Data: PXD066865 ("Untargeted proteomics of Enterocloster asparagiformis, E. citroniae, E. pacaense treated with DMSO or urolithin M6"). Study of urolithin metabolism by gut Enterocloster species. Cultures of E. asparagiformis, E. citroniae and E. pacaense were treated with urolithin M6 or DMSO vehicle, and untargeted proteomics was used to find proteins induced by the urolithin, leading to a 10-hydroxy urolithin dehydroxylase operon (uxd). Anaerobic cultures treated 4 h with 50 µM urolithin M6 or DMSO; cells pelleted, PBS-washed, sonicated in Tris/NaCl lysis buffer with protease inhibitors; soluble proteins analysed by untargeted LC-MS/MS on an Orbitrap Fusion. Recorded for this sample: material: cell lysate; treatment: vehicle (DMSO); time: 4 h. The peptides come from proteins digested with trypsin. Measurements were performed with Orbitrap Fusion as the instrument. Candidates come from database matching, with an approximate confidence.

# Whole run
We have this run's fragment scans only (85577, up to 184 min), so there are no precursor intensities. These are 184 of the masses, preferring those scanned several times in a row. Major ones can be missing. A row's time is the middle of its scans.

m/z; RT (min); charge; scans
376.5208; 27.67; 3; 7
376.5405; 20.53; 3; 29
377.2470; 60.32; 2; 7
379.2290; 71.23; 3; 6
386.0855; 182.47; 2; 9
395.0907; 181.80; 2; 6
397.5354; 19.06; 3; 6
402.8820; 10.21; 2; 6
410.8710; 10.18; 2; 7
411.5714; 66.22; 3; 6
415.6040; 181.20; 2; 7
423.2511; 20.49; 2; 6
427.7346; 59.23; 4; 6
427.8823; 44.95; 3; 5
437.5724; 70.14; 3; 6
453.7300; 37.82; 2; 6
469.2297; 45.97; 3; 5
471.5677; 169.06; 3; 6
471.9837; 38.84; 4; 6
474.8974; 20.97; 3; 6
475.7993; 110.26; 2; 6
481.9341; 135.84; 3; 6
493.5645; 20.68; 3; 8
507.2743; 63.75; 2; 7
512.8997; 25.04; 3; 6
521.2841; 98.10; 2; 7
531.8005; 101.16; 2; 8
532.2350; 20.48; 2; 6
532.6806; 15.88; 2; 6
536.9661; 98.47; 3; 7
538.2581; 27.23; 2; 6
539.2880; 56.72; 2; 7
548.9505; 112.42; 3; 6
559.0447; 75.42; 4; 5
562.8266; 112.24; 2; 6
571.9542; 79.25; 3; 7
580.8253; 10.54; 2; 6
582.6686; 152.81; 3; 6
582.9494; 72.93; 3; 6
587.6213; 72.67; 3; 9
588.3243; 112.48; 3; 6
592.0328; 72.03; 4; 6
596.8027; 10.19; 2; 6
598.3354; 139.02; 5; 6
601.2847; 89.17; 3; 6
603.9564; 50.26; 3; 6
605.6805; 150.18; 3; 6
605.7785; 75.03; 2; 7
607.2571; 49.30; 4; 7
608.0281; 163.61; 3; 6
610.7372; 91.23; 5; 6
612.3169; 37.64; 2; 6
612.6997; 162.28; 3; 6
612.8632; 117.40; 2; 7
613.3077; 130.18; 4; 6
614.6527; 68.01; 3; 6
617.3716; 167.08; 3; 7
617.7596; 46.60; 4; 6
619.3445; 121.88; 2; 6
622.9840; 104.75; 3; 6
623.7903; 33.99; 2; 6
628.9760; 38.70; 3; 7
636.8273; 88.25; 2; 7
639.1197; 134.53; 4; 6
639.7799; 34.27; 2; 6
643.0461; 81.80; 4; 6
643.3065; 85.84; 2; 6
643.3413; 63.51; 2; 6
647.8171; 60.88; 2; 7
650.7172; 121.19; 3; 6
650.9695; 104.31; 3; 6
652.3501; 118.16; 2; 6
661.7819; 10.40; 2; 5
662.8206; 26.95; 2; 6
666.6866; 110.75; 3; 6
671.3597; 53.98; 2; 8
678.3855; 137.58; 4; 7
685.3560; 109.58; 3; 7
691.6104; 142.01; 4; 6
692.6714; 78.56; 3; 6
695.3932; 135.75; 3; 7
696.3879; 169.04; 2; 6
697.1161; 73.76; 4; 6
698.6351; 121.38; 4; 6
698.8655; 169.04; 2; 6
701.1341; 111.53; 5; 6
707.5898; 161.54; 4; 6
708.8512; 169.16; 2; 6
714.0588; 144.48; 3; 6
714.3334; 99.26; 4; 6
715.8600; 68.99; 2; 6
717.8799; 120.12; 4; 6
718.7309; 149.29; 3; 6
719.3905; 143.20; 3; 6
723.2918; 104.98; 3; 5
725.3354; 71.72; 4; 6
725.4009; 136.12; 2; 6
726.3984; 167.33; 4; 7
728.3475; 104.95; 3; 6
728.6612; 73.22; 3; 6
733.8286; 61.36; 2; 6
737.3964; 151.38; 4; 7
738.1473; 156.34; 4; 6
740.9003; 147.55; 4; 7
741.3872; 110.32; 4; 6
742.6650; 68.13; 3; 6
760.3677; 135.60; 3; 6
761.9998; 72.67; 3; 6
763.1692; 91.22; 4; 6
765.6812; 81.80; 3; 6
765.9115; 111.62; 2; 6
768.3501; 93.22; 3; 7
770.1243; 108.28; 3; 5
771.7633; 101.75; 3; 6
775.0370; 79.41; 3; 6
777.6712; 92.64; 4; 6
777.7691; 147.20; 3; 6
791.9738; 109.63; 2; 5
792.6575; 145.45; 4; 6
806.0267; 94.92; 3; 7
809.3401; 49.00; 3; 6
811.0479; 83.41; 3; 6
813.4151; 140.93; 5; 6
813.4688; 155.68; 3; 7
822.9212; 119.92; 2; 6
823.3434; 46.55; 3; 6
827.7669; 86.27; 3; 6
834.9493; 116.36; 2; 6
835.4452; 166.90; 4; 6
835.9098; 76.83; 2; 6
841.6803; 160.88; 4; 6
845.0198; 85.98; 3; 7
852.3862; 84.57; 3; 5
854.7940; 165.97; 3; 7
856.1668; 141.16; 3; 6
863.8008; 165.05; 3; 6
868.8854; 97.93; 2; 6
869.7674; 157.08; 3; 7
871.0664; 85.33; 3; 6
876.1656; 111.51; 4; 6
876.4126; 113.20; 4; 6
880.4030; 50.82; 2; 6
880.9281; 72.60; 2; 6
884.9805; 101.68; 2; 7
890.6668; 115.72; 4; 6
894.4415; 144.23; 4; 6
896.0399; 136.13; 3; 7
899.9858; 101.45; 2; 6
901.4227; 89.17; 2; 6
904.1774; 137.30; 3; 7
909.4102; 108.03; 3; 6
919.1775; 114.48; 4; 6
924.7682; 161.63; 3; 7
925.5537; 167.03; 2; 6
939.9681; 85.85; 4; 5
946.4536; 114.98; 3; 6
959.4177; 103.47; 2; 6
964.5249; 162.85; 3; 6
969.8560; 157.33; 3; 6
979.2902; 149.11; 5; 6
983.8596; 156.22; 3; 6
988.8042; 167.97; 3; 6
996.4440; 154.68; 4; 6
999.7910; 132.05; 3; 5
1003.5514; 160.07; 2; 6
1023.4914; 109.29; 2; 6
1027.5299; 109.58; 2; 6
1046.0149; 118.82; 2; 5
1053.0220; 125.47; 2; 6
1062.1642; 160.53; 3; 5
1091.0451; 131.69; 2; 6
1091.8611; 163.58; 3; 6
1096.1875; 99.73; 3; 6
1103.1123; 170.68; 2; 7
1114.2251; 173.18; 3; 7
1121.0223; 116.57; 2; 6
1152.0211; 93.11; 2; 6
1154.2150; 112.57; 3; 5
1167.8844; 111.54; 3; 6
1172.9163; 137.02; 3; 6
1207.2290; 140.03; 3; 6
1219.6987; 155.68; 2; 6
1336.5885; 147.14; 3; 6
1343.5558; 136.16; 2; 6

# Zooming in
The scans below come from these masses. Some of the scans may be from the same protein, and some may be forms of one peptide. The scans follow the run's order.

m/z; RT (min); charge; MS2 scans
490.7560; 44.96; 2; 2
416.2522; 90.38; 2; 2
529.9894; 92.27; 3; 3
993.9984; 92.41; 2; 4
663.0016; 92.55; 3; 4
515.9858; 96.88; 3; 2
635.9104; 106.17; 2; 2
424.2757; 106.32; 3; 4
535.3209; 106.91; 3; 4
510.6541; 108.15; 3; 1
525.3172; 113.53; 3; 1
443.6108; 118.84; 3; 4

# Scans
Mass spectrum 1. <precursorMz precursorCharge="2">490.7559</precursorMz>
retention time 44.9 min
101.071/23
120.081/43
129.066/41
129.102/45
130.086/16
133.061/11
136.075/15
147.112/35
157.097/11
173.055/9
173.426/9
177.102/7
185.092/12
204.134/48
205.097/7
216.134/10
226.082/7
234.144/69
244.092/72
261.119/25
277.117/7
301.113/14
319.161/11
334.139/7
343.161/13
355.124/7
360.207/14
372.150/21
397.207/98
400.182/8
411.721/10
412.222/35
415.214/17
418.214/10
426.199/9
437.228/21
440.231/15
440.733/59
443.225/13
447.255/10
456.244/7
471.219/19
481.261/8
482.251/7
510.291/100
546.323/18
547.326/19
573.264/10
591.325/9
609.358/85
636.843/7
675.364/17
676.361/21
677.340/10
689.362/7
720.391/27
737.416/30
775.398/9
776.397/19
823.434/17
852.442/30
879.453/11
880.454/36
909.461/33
Fragment annotation:
y1 +K	147.112
y2 +S	234.144
y3 +Y	397.207
y4 +I	510.291
y5 +V	609.358
y6 +Q	737.416
y7 +D	852.442
y8 +G	909.461
b2 +AG	129.066
b3 +D	244.092
b4 +Q	372.150
b5 +V	471.219
y1-H2O	129.102
y1-NH3	130.086
y2-H2O	216.134
y6-NH3	720.391
y6-H2O++	360.207
y7-NH3++	418.214
b3-H2O	226.082
b4-NH3	355.124
a2	101.071
a5	443.225
GD internal	173.055
GDQ internal	301.113
DQV internal	343.161
GDQV internal	400.182
DQVI internal	456.244
immonium Y	136.075
Proposed sequence: AGDQVIYSK
Reliability: 0.99
Looks chimeric with: VGFEVKDGK/2 at m/z 489.77, with b2 157.097, y2 204.134, y3 319.161, y4 447.255, y5 546.323, y6 675.364, b7 775.398, y8 879.453

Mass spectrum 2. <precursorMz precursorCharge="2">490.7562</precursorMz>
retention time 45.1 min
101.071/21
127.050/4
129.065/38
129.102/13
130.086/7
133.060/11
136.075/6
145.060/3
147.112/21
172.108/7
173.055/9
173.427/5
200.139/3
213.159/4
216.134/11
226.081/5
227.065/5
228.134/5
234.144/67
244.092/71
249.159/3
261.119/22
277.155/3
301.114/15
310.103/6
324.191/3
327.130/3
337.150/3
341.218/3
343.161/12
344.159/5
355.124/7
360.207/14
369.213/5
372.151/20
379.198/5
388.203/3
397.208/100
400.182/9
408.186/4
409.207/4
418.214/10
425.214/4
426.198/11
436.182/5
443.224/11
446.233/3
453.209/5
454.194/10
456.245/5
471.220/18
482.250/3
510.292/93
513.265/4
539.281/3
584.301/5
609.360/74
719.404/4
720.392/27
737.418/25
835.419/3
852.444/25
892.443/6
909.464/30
Same precursor as scan 1 and at about the same time. The peaks in common include that scan's y1, y2, y3, y4, y5, y6, y7 and y8.
Fragment annotation:
y1 +K	147.112
y2 +S	234.144
y3 +Y	397.208
y4 +I	510.292
y5 +V	609.360
y6 +Q	737.418
y6++	369.213
y7 +D	852.444
y8 +G	909.464
b2 +AG	129.065
b3 +D	244.092
b4 +Q	372.151
b5 +V	471.220
b6 +I	584.301
y1-H2O	129.102
y1-NH3	130.086
y2-H2O	216.134
y3-H2O	379.198
y6-H2O	719.404
y6-NH3	720.392
y6-H2O++	360.207
y7-NH3	835.419
y7-NH3++	418.214
y8-NH3	892.443
y8-H2O++	446.233
b3-H2O	226.081
b4-NH3	355.124
b5-H2O	453.209
b5-NH3	454.194
a2	101.071
a4	344.159
a5	443.224
GD-CO internal	145.060
GD internal	173.055
QV-CO internal	200.139
VI internal	213.159
QV internal	228.134
IY-CO internal	249.159
IY internal	277.155
GDQ internal	301.114
QVI internal	341.218
DQV internal	343.161
GDQV internal	400.182
DQVI internal	456.245
immonium Y	136.075
Proposed sequence: AGDQVIYSK
Reliability: 0.99

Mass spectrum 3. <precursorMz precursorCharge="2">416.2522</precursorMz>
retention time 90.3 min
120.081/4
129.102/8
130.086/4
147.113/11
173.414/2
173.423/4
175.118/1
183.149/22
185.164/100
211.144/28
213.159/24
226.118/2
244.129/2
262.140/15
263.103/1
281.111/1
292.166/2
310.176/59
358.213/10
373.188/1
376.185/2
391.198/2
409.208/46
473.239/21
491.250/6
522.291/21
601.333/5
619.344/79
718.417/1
Fragment annotation:
y1 +K	147.113
y2 +D	262.140
y3 +F	409.208
y4 +L	522.291
y5 +P	619.344
y5++	310.176
y6 +V	718.417
b2 +LV	213.159
y1-H2O	129.102
y1-NH3	130.086
y2-H2O	244.129
y3-H2O	391.198
y5-H2O	601.333
a2	185.164
PL-CO internal	183.149
PL internal	211.144
FD internal	263.103
PLF internal	358.213
LFD internal	376.185
PLFD internal	473.239
immonium F	120.081
Proposed sequence: LVPLFDK
Reliability: 0.99

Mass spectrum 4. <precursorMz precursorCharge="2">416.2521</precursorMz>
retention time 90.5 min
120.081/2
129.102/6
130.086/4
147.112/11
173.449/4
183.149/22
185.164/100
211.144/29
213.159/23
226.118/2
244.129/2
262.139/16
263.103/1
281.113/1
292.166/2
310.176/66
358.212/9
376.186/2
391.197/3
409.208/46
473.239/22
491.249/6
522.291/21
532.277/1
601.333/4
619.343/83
The same precursor as scan 3 and at about the same time. The peaks in common include that scan's b2, y1, y2, y3, y4, y5 and y5++.
Fragment annotation:
y1 +K	147.112
y2 +D	262.139
y3 +F	409.208
y4 +L	522.291
y5 +P	619.343
y5++	310.176
b2 +LV	213.159
y1-H2O	129.102
y1-NH3	130.086
y2-H2O	244.129
y3-H2O	391.197
y5-H2O	601.333
a2	185.164
PL-CO internal	183.149
PL internal	211.144
FD internal	263.103
PLF internal	358.212
LFD internal	376.186
PLFD internal	473.239
immonium F	120.081
Proposed sequence: LVPLFDK
Reliability: 0.99

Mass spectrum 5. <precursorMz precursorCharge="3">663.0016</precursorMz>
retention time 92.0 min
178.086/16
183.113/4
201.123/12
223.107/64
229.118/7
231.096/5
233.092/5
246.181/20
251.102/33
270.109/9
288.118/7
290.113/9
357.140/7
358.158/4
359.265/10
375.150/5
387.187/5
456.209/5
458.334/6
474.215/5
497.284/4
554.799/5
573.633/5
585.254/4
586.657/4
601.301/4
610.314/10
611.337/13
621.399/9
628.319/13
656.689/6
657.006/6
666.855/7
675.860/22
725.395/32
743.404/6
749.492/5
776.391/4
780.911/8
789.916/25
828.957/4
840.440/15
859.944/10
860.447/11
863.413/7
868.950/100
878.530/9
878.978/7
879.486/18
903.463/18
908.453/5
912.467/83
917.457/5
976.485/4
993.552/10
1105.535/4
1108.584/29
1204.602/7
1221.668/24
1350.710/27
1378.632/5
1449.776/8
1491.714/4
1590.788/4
Fragment annotation:
y2 +VK	246.181
y3 +I	359.265
y4 +V	458.334
y5 +Y	621.399
y6 +K	749.492
y7 +E	878.530
y8 +D	993.552
y8++	497.284
y9 +D	1108.584
y9++	554.799
y10 +L	1221.668
y10++	611.337
y11 +E	1350.710
y11++	675.860
y12 +V	1449.776
y12++	725.395
y13++ +E	789.916
y14++ +T	840.440
y15++ +G	868.950
y16++ +S	912.467
b2 +YS	251.102
y11-H2O++	666.855
y13-H2O++	780.911
y15-H2O++	859.944
y16-H2O++	903.463
b2-H2O	233.092
b3-H2O	290.113
a2	223.107
EV-CO internal	201.123
EV internal	229.118
TE internal	231.096
GTE-H2O internal	270.109
GTE internal	288.118
EVE internal	358.158
SGTE internal	375.150
GTEV internal	387.187
y15-H2O++ M+1	860.447
Proposed sequence: YSGTEVELDDEKYVIVK
Reliability: 0.99

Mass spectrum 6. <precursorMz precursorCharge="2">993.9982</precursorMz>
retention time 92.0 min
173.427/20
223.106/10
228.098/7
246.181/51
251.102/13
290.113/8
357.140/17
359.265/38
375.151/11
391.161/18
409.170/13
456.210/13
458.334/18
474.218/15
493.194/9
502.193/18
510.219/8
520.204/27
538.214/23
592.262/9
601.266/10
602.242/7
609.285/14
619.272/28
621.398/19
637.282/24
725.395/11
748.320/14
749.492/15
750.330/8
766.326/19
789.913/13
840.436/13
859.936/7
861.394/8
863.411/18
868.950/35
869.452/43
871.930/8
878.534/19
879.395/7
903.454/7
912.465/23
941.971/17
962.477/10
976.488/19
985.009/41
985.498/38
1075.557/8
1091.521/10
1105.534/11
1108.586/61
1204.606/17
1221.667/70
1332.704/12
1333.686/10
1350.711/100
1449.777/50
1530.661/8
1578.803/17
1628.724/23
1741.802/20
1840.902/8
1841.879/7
The same neutral mass as scan 5, in a different charge state and at about the same time. The peaks in common include scan 5's y10, y11, y12, y12++, y13++, y14++, y15++ and y16++.
Fragment annotation:
y2 +VK	246.181
y3 +I	359.265
y4 +V	458.334
y5 +Y	621.398
y6 +K	749.492
y7 +E	878.534
y9 +DD	1108.586
y10 +L	1221.667
y11 +E	1350.711
y12 +V	1449.777
y12++	725.395
y13 +E	1578.803
y13++	789.913
y14++ +T	840.436
y15++ +G	868.950
y16++ +S	912.465
b2 +YS	251.102
b4 +GT	409.170
b5 +E	538.214
b6 +V	637.282
b7 +E	766.326
b8 +L	879.395
b14	1628.724
b15 +I	1741.802
b16 +V	1840.902
y11-H2O	1332.704
y11-NH3	1333.686
y15-H2O++	859.936
y16-H2O++	903.454
b3-H2O	290.113
b4-H2O	391.161
b5-H2O	520.204
b6-H2O	619.272
b7-H2O	748.320
b8-H2O	861.394
a2	223.106
a5	510.219
a6	609.285
SGTE internal	375.151
y15++ M+1	869.452
Proposed sequence: YSGTEVELDDEKYVIVK
Reliability: 0.95
Other possibilities: YSGTEVEIEDDKYVIVK (prob. 0.05)

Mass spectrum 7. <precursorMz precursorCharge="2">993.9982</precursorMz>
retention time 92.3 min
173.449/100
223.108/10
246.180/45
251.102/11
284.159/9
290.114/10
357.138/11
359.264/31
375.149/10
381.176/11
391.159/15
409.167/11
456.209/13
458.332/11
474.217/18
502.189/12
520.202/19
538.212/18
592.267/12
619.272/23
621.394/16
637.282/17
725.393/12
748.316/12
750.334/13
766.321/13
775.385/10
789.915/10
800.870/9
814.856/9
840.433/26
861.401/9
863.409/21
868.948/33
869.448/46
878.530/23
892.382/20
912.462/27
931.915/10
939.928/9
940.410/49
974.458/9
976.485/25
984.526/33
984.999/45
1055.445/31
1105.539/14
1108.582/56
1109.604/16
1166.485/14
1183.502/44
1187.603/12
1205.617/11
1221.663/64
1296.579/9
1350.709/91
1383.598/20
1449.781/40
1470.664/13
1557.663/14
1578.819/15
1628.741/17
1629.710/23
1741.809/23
Same precursor as scan 6 and at about the same time. Recurring here: that scan's y11, y12, y12++, y13, y13++, y14++, y15++ and y16++.
Fragment annotation:
y2 +VK	246.180
y3 +I	359.264
y4 +V	458.332
y5 +Y	621.394
y7 +EK	878.530
y9 +DD	1108.582
y10 +L	1221.663
y11 +E	1350.709
y12 +V	1449.781
y12++	725.393
y13 +E	1578.819
y13++	789.915
y14++ +T	840.433
y15++ +G	868.948
y16++ +S	912.462
b2 +YS	251.102
b4 +GT	409.167
b5 +E	538.212
b6 +V	637.282
b7 +E	766.321
b15	1741.809
b3-H2O	290.114
b4-H2O	391.159
b5-H2O	520.202
b6-H2O	619.272
b7-H2O	748.316
b8-H2O	861.401
a2	223.108
a4	381.176
SGTE internal	375.149
y15++ M+1	869.448
Proposed sequence: YSGTEVELDDEKYVIVK
Reliability: 0.95

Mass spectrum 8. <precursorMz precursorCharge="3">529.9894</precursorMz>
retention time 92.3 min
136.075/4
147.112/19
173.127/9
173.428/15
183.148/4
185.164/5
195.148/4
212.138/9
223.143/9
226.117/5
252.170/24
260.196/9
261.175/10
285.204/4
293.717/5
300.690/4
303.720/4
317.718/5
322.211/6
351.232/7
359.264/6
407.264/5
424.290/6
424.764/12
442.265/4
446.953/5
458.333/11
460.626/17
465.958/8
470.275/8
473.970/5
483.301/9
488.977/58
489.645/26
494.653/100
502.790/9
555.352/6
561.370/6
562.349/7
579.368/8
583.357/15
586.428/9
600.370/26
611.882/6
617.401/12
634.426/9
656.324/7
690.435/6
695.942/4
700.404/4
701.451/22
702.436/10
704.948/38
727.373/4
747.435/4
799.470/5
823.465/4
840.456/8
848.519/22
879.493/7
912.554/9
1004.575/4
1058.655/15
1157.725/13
Fragment annotation:
y1 +K	147.112
y2 +L	260.196
y3 +V	359.264
y4 +V	458.333
y5 +K	586.428
y5++	293.717
y6 +D	701.451
y6++	351.232
y7 +F	848.519
y7++	424.764
y9 +PL	1058.655
y10 +V	1157.725
y10++	579.368
y5-NH3++	285.204
DKVV internal	442.265
PLFDKV internal	700.404
Proposed sequence: (ac)-M(ox)KLVPLFDKVVLK
Reliability: 0.98

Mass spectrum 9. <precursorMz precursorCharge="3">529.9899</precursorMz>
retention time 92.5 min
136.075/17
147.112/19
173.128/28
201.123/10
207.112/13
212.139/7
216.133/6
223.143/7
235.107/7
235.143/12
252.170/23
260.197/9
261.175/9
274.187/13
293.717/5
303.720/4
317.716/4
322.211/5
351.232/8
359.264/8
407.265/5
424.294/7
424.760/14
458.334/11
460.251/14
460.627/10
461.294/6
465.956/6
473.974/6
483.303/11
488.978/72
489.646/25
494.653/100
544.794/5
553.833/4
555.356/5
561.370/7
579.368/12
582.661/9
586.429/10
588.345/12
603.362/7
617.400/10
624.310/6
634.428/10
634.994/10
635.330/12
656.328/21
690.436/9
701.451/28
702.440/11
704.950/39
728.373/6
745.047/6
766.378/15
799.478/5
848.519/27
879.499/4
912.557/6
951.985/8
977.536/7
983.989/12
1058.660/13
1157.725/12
The same precursor as scan 8 and at about the same time. The peaks in common include that scan's y5++, y6, y6++, y7, y7++, y9, y10 and y10++.
Fragment annotation:
y1 +K	147.112
y2 +L	260.197
y3 +V	359.264
y4 +V	458.334
y5 +K	586.429
y5++	293.717
y6 +D	701.451
y6++	351.232
y7 +F	848.519
y7++	424.760
y9 +PL	1058.660
y10 +V	1157.725
y10++	579.368
b3-H2O++	207.112
Proposed sequence: (ac)-M(ox)KLVPLFDKVVLK
Reliability: 0.98

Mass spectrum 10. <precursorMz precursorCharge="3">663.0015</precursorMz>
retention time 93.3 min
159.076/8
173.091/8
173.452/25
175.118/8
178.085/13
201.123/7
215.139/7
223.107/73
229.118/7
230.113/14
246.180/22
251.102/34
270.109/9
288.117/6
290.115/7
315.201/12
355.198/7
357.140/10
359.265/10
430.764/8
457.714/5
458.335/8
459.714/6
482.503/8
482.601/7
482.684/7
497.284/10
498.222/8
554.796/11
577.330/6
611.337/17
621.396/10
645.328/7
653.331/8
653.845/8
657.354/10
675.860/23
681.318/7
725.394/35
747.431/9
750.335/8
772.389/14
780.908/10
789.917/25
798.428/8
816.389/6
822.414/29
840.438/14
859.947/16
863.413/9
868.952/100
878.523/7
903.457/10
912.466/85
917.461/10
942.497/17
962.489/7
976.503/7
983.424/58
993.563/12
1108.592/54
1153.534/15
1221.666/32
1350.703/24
Same precursor as scan 5. The peaks in common include that scan's y10++, y11, y11++, y12++, y13++, y14++, y15++ and y16++.
Fragment annotation:
y2 +VK	246.180
y3 +I	359.265
y4 +V	458.335
y5 +Y	621.396
y8 +DEK	993.563
y8++	497.284
y9 +D	1108.592
y9++	554.796
y10 +L	1221.666
y10++	611.337
y11 +E	1350.703
y11++	675.860
y12++ +V	725.394
y13++ +E	789.917
y14++ +T	840.438
y15++ +G	868.952
y16++ +S	912.466
b2 +YS	251.102
y7-H2O++	430.764
y13-H2O++	780.908
y15-H2O++	859.947
y16-H2O++	903.457
b3-H2O	290.115
a2	223.107
GT internal	159.076
EV-CO internal	201.123
EV internal	229.118
GTE-H2O internal	270.109
GTE internal	288.117
Proposed sequence: YSGTEVELDDEKYVIVK
Reliability: 0.99

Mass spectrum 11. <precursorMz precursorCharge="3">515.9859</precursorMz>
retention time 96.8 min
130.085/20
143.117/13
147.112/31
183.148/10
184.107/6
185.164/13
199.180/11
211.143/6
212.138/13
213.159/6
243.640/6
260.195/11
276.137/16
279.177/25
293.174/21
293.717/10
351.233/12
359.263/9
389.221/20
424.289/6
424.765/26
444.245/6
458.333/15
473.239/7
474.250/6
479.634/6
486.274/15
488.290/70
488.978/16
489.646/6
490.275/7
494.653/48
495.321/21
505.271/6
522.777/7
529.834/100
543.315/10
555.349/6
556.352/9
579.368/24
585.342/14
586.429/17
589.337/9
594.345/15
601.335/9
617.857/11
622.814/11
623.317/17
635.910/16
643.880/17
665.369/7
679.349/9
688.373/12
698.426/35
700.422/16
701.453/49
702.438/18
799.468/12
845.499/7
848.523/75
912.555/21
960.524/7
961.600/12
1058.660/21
Compared with scan 8, the neutral mass is about 42.01 Da lighter. Shared peaks include that scan's y5, y5++, y6, y6++, y7, y7++, y9 and y10++.
Fragment annotation:
y1 +K	147.112
y2 +L	260.195
y3 +V	359.263
y4 +V	458.333
y5 +K	586.429
y5++	293.717
y6 +D	701.453
y6++	351.233
y7 +F	848.523
y7++	424.765
y8 +L	961.600
y9 +P	1058.660
y9++	529.834
y10++ +V	579.368
y11++ +L	635.910
b2 +M(ox)K	276.137
b3 +L	389.221
b4 +V	488.290
b5 +P	585.342
b5++	293.174
b6 +L	698.426
b7 +F	845.499
b8 +D	960.524
b10++ +KV	594.345
b11++ +V	643.880
b12++ +L	700.422
y1-NH3	130.085
b2-CH4SO	212.138
b4-CH4SO	424.289
p-CH4SO+++	494.653
PL-CO internal	183.148
LV-CO internal	185.164
PL internal	211.143
LV internal	213.159
PLFD internal	473.239
PLFDK internal	601.335
Proposed sequence: M(ox)KLVPLFDKVVLK
Reliability: 0.99

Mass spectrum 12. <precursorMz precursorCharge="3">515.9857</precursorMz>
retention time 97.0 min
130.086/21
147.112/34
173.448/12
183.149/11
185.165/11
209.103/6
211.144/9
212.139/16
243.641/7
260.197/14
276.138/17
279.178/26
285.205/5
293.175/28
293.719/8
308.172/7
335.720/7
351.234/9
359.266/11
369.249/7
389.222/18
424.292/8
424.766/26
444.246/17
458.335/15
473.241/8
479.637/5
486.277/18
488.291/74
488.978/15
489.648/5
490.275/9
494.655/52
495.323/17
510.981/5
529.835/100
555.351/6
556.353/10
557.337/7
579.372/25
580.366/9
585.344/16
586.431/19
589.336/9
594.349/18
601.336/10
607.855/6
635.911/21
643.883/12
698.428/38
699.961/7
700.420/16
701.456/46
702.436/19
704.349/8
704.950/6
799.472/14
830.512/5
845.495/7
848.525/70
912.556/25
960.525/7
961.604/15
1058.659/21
The same precursor as scan 11 and at about the same time. Recurring here: scan 11's y6++, y7, y7++, y8, y9, y9++, y10++ and y11++.
Fragment annotation:
y1 +K	147.112
y2 +L	260.197
y3 +V	359.266
y4 +V	458.335
y5 +K	586.431
y5++	293.719
y6 +D	701.456
y6++	351.234
y7 +F	848.525
y7++	424.766
y8 +L	961.604
y9 +P	1058.659
y9++	529.835
y10++ +V	579.372
y11++ +L	635.911
y12++ +K	699.961
b2 +M(ox)K	276.138
b3 +L	389.222
b4 +V	488.291
b5 +P	585.344
b5++	293.175
b6 +L	698.428
b7 +F	845.495
b8 +D	960.525
b10++ +KV	594.349
b11++ +V	643.883
b12++ +L	700.420
y1-NH3	130.086
y5-NH3++	285.205
y7-H2O	830.512
b2-CH4SO	212.139
b4-CH4SO	424.292
p-CH4SO+++	494.655
PL-CO internal	183.149
PL internal	211.144
PLFD internal	473.241
PLFDK internal	601.336
Proposed sequence: M(ox)KLVPLFDKVVLK
Reliability: 0.99

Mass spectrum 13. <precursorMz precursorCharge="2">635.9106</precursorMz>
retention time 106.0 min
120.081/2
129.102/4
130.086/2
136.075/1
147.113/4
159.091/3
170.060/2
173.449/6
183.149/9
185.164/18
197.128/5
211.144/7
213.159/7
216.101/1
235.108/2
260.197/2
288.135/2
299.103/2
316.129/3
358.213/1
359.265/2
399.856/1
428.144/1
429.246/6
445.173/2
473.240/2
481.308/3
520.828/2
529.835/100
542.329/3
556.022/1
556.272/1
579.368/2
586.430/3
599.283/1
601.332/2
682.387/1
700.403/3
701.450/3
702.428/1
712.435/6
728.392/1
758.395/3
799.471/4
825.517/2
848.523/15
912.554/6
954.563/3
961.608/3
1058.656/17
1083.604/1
Relative to scan 3, the neutral mass is about 439.32 Da heavier. Recurring here: that scan's b2 and y1. Shifted by that mass, divided by the ion's charge: scan 3's y2 to 701.450 (y6 here), y3 to 848.523 (y7 here), y4 to 961.608 (y8 here), y5 to 1058.656 (y9 here), y5++ to 529.835 (y9++ here).
Fragment annotation:
y1 +K	147.113
y2 +L	260.197
y3 +V	359.265
y5 +KV	586.430
y6 +D	701.450
y7 +F	848.523
y8 +L	961.608
y8++	481.308
y9 +P	1058.656
y9++	529.835
y10++ +V	579.368
b2 +LV	213.159
b8	912.554
y1-H2O	129.102
y1-NH3	130.086
y9-H2O++	520.828
a2	185.164
PL-CO internal	183.149
VP internal	197.128
PL internal	211.144
PLF internal	358.213
PLFD internal	473.240
PLFDK internal	601.332
PLFDKV internal	700.403
immonium F	120.081
Proposed sequence: LVPLFDKVVLK
Reliability: 0.99

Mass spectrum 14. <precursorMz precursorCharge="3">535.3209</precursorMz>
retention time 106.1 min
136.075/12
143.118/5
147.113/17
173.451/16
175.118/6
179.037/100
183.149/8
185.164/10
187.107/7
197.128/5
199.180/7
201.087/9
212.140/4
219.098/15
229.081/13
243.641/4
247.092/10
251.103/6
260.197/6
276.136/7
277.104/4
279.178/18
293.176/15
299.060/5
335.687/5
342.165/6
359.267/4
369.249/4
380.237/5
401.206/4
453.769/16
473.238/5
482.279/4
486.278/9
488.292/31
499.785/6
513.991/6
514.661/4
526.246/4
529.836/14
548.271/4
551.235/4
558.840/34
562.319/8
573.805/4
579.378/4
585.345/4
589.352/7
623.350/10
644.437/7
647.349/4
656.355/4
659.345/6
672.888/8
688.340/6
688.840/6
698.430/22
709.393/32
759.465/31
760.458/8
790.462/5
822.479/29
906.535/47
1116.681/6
Relative to scan 11, this peptide measures about 58.01 Da heavier. The peaks in common include scan 11's b2, b4, b5, b5++, b6, y1, y2 and y3. Moved by the same mass, divided by the ion's charge: scan 11's b10++ to 623.350, b11++ to 672.888, y5 to 644.437, y6 to 759.465, y6++ to 380.237.
Fragment annotation:
y1 +K	147.113
y2 +L	260.197
y3 +V	359.267
y5 +K(cm)V	644.437
y6 +D	759.465
y6++	380.237
y7 +F	906.535
y7++	453.769
y9 +PL	1116.681
y9++	558.840
b2 +M(ox)K	276.136
b4 +LV	488.292
b5 +P	585.345
b5++	293.176
b6 +L	698.430
b10++	623.350
b11++ +V	672.888
b2-CH4SO	212.140
p-CH4SO+++	513.991
DK(cm)V internal	401.206
PLFD internal	473.238
FDK(cm)V internal	548.271
PLFDK(cm) internal	659.345
Proposed sequence: M(ox)KLVPLFDK(cm)VVLK
Reliability: 0.75
Other possibilities: other (prob. 0.25)

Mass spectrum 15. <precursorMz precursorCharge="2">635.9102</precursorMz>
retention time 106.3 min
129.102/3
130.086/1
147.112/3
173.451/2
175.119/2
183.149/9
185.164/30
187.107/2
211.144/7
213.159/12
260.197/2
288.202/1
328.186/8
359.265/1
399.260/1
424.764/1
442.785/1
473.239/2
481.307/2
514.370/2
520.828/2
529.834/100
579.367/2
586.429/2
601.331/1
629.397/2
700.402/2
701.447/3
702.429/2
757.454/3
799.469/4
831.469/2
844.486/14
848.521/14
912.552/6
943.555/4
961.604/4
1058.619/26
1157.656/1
Same precursor as scan 13 and at about the same time. The peaks in common include that scan's y3, y5, y6, y7, y8, y8++, y9++ and y10++.
Fragment annotation:
y1 +K	147.112
y2 +L	260.197
y3 +V	359.265
y5 +KV	586.429
y6 +D	701.447
y7 +F	848.521
y7++	424.764
y8 +L	961.604
y8++	481.307
y9++ +P	529.834
y10++ +V	579.367
b2 +LV	213.159
b8	912.552
y1-H2O	129.102
y1-NH3	130.086
y9-H2O++	520.828
a2	185.164
PL-CO internal	183.149
PL internal	211.144
PLFD internal	473.239
PLFDK internal	601.331
PLFDKV internal	700.402
Proposed sequence: LVPLFDKVVLK
Reliability: 0.99

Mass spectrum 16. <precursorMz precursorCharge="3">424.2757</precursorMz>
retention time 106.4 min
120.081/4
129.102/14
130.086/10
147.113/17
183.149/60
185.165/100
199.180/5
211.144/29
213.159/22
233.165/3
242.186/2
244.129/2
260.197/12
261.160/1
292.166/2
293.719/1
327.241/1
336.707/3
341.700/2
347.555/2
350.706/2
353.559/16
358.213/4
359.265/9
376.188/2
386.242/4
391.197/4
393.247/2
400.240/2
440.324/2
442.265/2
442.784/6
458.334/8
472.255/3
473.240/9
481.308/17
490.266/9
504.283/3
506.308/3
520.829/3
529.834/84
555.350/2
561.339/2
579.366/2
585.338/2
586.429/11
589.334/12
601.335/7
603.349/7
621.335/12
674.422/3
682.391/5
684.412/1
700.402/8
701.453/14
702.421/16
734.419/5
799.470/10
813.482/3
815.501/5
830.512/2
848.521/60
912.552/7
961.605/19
The same neutral mass as scan 15, at another charge and at about the same time. Shared peaks include scan 15's y3, y5, y6, y7, y8, y8++, y9++ and y10++.
Fragment annotation:
y1 +K	147.113
y2 +L	260.197
y3 +V	359.265
y4 +V	458.334
y5 +K	586.429
y5++	293.719
y6 +D	701.453
y7 +F	848.521
y8 +L	961.605
y8++	481.308
y9++ +P	529.834
y9+++	353.559
y10++ +V	579.366
b2 +LV	213.159
b7	813.482
b8 +V	912.552
y1-H2O	129.102
y1-NH3	130.086
y2-H2O	242.186
y4-H2O	440.324
y7-H2O	830.512
y9-H2O++	520.829
a2	185.165
PL-CO internal	183.149
PL internal	211.144
LF-CO internal	233.165
DK internal	244.129
LF internal	261.160
KVV internal	327.241
PLF internal	358.213
LFD internal	376.188
FDK internal	391.197
DKVV internal	442.265
PLFD internal	473.240
FDKV internal	490.266
LFDK internal	504.283
PLFDK internal	601.335
PLFDKV internal	700.402
immonium F	120.081
Proposed sequence: LVPLFDKVVLK
Reliability: 0.99

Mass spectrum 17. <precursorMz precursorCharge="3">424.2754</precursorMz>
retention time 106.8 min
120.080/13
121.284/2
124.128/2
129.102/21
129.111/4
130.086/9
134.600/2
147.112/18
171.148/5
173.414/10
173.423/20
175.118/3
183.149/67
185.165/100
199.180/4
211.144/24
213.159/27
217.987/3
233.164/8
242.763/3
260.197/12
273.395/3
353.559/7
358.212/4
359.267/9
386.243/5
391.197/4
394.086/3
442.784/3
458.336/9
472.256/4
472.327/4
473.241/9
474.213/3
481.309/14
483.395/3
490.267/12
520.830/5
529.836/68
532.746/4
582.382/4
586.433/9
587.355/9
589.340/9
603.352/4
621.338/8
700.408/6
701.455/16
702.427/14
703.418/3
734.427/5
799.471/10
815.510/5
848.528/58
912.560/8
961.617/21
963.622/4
The same precursor as scan 16 and at about the same time. The peaks in common include that scan's y4, y5, y6, y7, y8, y8++, y9++ and y9+++.
Fragment annotation:
y1 +K	147.112
y2 +L	260.197
y3 +V	359.267
y4 +V	458.336
y5 +K	586.433
y6 +D	701.455
y7 +F	848.528
y8 +L	961.617
y8++	481.309
y9++ +P	529.836
y9+++	353.559
b2 +LV	213.159
b8	912.560
y1-H2O	129.102
y1-NH3	130.086
y9-H2O++	520.830
a2	185.165
PL-CO internal	183.149
PL internal	211.144
PLF internal	358.212
FDK internal	391.197
PLFD internal	473.241
FDKV internal	490.267
PLFDKV internal	700.408
immonium F	120.080
Proposed sequence: LVPLFDKVVLK
Reliability: 0.99

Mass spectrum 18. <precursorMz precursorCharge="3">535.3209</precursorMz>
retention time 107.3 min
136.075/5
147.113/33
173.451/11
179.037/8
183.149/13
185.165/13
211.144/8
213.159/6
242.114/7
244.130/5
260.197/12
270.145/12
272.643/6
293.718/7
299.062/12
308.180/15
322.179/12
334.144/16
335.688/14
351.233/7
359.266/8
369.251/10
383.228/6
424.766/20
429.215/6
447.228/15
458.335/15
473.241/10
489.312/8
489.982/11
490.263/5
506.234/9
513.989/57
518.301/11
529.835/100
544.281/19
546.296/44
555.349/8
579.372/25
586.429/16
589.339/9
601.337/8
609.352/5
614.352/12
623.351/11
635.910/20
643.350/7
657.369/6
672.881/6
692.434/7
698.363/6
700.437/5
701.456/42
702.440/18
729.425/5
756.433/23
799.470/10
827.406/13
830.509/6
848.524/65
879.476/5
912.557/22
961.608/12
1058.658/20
Against scan 11, this peptide measures about 58.01 Da heavier. Shared peaks include that scan's y6++, y7, y7++, y8, y9, y9++, y10++ and y11++. Moved by the same mass, divided by the ion's charge: scan 11's b2 to 334.144, b3 to 447.228, b4 to 546.296, b5 to 643.350, b5++ to 322.179.
Fragment annotation:
y1 +K	147.113
y2 +L	260.197
y3 +V	359.266
y4 +V	458.335
y5 +K	586.429
y5++	293.718
y6 +D	701.456
y6++	351.233
y7 +F	848.524
y7++	424.766
y8 +L	961.608
y9 +P	1058.658
y9++	529.835
y10++ +V	579.372
y11++ +L	635.910
b2 +M(ox)K(cm)	334.144
b3 +L	447.228
b4 +V	546.296
b5 +P	643.350
b5++	322.179
b6 +L	756.433
b10++	623.351
b11++ +V	672.881
b12++ +L	729.425
y7-H2O	830.509
b2-CH4SO	270.145
b3-CH4SO	383.228
b3-H2O	429.215
b6-CH4SO	692.434
a4	518.301
p-CH4SO+++	513.989
PL-CO internal	183.149
LV-CO internal	185.165
PL internal	211.144
LV internal	213.159
DK internal	244.130
PLFD internal	473.241
FDKV internal	490.263
PLFDK internal	601.337
Proposed sequence: M(ox)K(cm)LVPLFDKVVLK
Reliability: 0.75
Other possibilities: other (prob. 0.25)

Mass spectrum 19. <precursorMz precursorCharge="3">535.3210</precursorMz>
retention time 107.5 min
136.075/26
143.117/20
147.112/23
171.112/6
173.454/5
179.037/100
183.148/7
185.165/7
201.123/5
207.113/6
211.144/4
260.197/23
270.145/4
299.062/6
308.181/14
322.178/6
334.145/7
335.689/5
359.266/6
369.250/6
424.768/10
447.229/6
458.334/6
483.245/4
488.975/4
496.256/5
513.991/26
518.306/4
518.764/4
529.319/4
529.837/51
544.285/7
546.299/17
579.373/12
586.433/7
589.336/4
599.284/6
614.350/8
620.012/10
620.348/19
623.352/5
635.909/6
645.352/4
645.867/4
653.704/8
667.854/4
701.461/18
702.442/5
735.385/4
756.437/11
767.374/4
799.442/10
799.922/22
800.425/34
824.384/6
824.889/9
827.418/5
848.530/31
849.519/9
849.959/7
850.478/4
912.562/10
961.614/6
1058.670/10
Against scan 11, the neutral mass is about 58.01 Da heavier. Shared peaks include that scan's y6, y7, y7++, y8, y9, y9++, y10++ and y11++. Moved by the same mass, divided by the ion's charge: that scan's b2 to 334.145, b3 to 447.229, b4 to 546.299, b5++ to 322.178, b6 to 756.437.
Fragment annotation:
y1 +K	147.112
y2 +L	260.197
y3 +V	359.266
y4 +V	458.334
y5 +K	586.433
y6 +D	701.461
y7 +F	848.530
y7++	424.768
y8 +L	961.614
y9 +P	1058.670
y9++	529.837
y10++ +V	579.373
y11++ +L	635.909
b2 +M(ox)K(cm)	334.145
b3 +L	447.229
b4 +V	546.299
b5++ +P	322.178
b6 +L	756.437
b10++	623.352
b2-CH4SO	270.145
b10-H2O++	614.350
a4	518.306
p-CH4SO+++	513.991
p-H2O+++	529.319
Proposed sequence: M(ox)K(cm)LVPLFDKVVLK
Reliability: 0.75
Other possibilities: other (prob. 0.25)

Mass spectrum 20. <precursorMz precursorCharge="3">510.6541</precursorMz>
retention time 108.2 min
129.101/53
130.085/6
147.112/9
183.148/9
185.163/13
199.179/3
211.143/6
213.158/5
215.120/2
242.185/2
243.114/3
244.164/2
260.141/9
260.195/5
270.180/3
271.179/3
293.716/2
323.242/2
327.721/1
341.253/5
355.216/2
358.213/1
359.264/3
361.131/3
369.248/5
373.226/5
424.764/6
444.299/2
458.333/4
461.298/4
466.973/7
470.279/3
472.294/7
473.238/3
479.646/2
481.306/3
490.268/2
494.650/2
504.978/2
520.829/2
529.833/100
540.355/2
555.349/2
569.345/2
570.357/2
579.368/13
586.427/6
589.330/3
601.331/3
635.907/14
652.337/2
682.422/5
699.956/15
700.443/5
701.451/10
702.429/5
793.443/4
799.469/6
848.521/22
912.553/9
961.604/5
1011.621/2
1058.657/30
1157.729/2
Relative to scan 12, this peptide measures about 15.99 Da lighter. The peaks in common include that scan's y7, y7++, y8, y9, y9++, y10++, y11++ and y12++. Moved by the same mass: scan 12's b2 to 260.141, b3 to 373.226, b4 to 472.294, b5 to 569.345, b6 to 682.422.
Fragment annotation:
y1 +K	147.112
y2 +L	260.195
y3 +V	359.264
y4 +V	458.333
y5 +K	586.427
y5++	293.716
y6 +D	701.451
y7 +F	848.521
y7++	424.764
y8 +L	961.604
y8++	481.306
y9 +P	1058.657
y9++	529.833
y10 +V	1157.729
y10++	579.368
y11++ +L	635.907
y12++ +K	699.956
y12+++	466.973
b2 +MK	260.141
b3 +L	373.226
b4 +V	472.294
b5 +P	569.345
b6 +L	682.422
y1-H2O	129.101
y1-NH3	130.085
y2-H2O	242.185
y3-H2O	341.253
y9-H2O++	520.829
y10-H2O++	570.357
b2-NH3	243.114
b3-H2O	355.216
a4	444.299
p-NH3+++	504.978
PL-CO internal	183.148
LV-CO internal	185.163
PL internal	211.143
LV internal	213.158
PLF internal	358.213
PLFD internal	473.238
FDKV internal	490.268
PLFDK internal	601.331
Proposed sequence: MKLVPLFDKVVLK
Reliability: 0.99

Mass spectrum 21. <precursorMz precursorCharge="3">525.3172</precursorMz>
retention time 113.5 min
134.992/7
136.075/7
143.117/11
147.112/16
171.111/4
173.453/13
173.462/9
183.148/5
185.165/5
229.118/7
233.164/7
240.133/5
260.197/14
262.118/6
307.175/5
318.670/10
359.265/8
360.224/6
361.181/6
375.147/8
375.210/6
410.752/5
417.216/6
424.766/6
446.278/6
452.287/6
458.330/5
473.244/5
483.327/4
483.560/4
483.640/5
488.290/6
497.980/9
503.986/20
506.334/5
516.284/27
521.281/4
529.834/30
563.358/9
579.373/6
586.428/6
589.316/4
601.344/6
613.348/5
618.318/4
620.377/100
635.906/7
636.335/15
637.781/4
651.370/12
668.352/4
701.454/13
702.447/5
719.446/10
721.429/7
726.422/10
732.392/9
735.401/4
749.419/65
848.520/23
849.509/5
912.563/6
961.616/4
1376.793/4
Against scan 11, the neutral mass is about 27.99 Da heavier. Recurring here: scan 11's y5, y6, y7, y7++, y8, y9++, y10++ and y11++. Shifted by that mass, divided by the ion's charge: that scan's b3 to 417.216, b4 to 516.284, b5++ to 307.175, b6 to 726.422.
Fragment annotation:
y1 +K	147.112
y2 +L	260.197
y3 +V	359.265
y4 +V	458.330
y5 +K	586.428
y6 +D	701.454
y7 +F	848.520
y7++	424.766
y8 +L	961.616
y9++ +P	529.834
y10++ +V	579.373
y11++ +L	635.906
b3 +(fo)-M(ox)KL	417.216
b4 +V	516.284
b5++ +P	307.175
b6 +L	726.422
b2-CH4SO	240.133
b4-CH4SO	452.287
a4	488.290
p-CH4SO+++	503.986
Proposed sequence: (fo)-M(ox)KLVPLFDKVVLK
Reliability: 0.90

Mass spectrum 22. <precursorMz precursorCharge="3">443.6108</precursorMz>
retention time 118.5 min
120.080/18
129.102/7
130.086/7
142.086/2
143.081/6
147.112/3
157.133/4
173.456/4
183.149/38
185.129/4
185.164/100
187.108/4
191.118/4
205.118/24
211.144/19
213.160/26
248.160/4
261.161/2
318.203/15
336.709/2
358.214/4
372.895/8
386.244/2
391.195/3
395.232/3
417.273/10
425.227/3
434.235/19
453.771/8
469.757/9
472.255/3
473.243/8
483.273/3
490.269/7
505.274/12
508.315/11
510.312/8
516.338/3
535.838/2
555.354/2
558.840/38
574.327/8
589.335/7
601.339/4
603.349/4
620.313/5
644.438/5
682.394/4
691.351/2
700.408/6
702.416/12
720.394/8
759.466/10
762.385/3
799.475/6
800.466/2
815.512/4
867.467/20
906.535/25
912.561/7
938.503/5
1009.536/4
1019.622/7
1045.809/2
Fragment annotation: -
Proposed sequence: no confident match

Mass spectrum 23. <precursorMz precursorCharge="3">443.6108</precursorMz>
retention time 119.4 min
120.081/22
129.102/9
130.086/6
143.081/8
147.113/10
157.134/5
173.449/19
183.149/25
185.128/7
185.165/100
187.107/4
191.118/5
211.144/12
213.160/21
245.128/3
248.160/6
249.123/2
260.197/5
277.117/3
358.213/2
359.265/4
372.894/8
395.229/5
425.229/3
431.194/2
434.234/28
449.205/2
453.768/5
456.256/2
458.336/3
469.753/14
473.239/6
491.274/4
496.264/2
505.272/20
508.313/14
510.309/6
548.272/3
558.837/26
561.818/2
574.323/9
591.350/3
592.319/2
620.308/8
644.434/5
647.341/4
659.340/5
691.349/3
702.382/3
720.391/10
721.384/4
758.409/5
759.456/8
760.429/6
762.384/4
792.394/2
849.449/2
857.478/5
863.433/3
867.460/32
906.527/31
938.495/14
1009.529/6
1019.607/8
Compared with scan 13, the neutral mass is about 58.00 Da heavier. The peaks in common include that scan's b2, y1, y2 and y3. Shifted by that mass, divided by the ion's charge: that scan's y5 to 644.434, y6 to 759.456, y7 to 906.527, y8 to 1019.607, y8++ to 510.309.
Fragment annotation:
y1 +K	147.113
y2 +L	260.197
y3 +V	359.265
y4 +V	458.336
y5 +K(cm)	644.434
y6 +D	759.456
y7 +F	906.527
y7++	453.768
y8 +L	1019.607
y8++	510.309
y9++ +P	558.837
y9+++	372.894
b2 +LV	213.160
y1-H2O	129.102
y1-NH3	130.086
a2	185.165
PL-CO internal	183.149
PL internal	211.144
PLF internal	358.213
FDK(cm) internal	449.205
PLFD internal	473.239
FDK(cm)V internal	548.272
PLFDK(cm) internal	659.340
PLFDK(cm)V internal	758.409
immonium F	120.081
Proposed sequence: LVPLFDK(cm)VVLK
Reliability: 0.75
Other possibilities: other (prob. 0.25)

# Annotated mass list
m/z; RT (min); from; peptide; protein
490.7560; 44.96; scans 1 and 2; AGDQVIYSK; a variant or close relative of groES
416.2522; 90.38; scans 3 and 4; LVPLFDK; groES
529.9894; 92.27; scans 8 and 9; (ac)-M(ox)KLVPLFDKVVLK; groES
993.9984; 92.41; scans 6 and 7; YSGTEVELDDEKYVIVK; a variant or close relative of groES
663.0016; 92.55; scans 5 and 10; YSGTEVELDDEKYVIVK; a variant or close relative of groES
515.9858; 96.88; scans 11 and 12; M(ox)KLVPLFDKVVLK; groES
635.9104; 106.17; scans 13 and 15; LVPLFDKVVLK; groES
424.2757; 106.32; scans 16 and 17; LVPLFDKVVLK; groES
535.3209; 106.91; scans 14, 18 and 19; M(ox)K(cm)LVPLFDKVVLK (uncertain); groES, if the peptide is right
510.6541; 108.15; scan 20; MKLVPLFDKVVLK; groES
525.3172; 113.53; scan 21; (fo)-M(ox)KLVPLFDKVVLK; groES
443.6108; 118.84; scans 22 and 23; LVPLFDK(cm)VVLK (uncertain); groES, if the peptide is right

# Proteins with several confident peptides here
- Scans 1, 2, 3, 4, 5, 6, 7, 8, 9, 10, 11, 12, 13, 15, 16, 17, 20 and 21: 5 peptides of Co-chaperonin GroES (groES, A0ABV1DBJ6, Enterocloster hominis) or of its close relatives. Scans 14, 18, 19 and 23 may belong here too.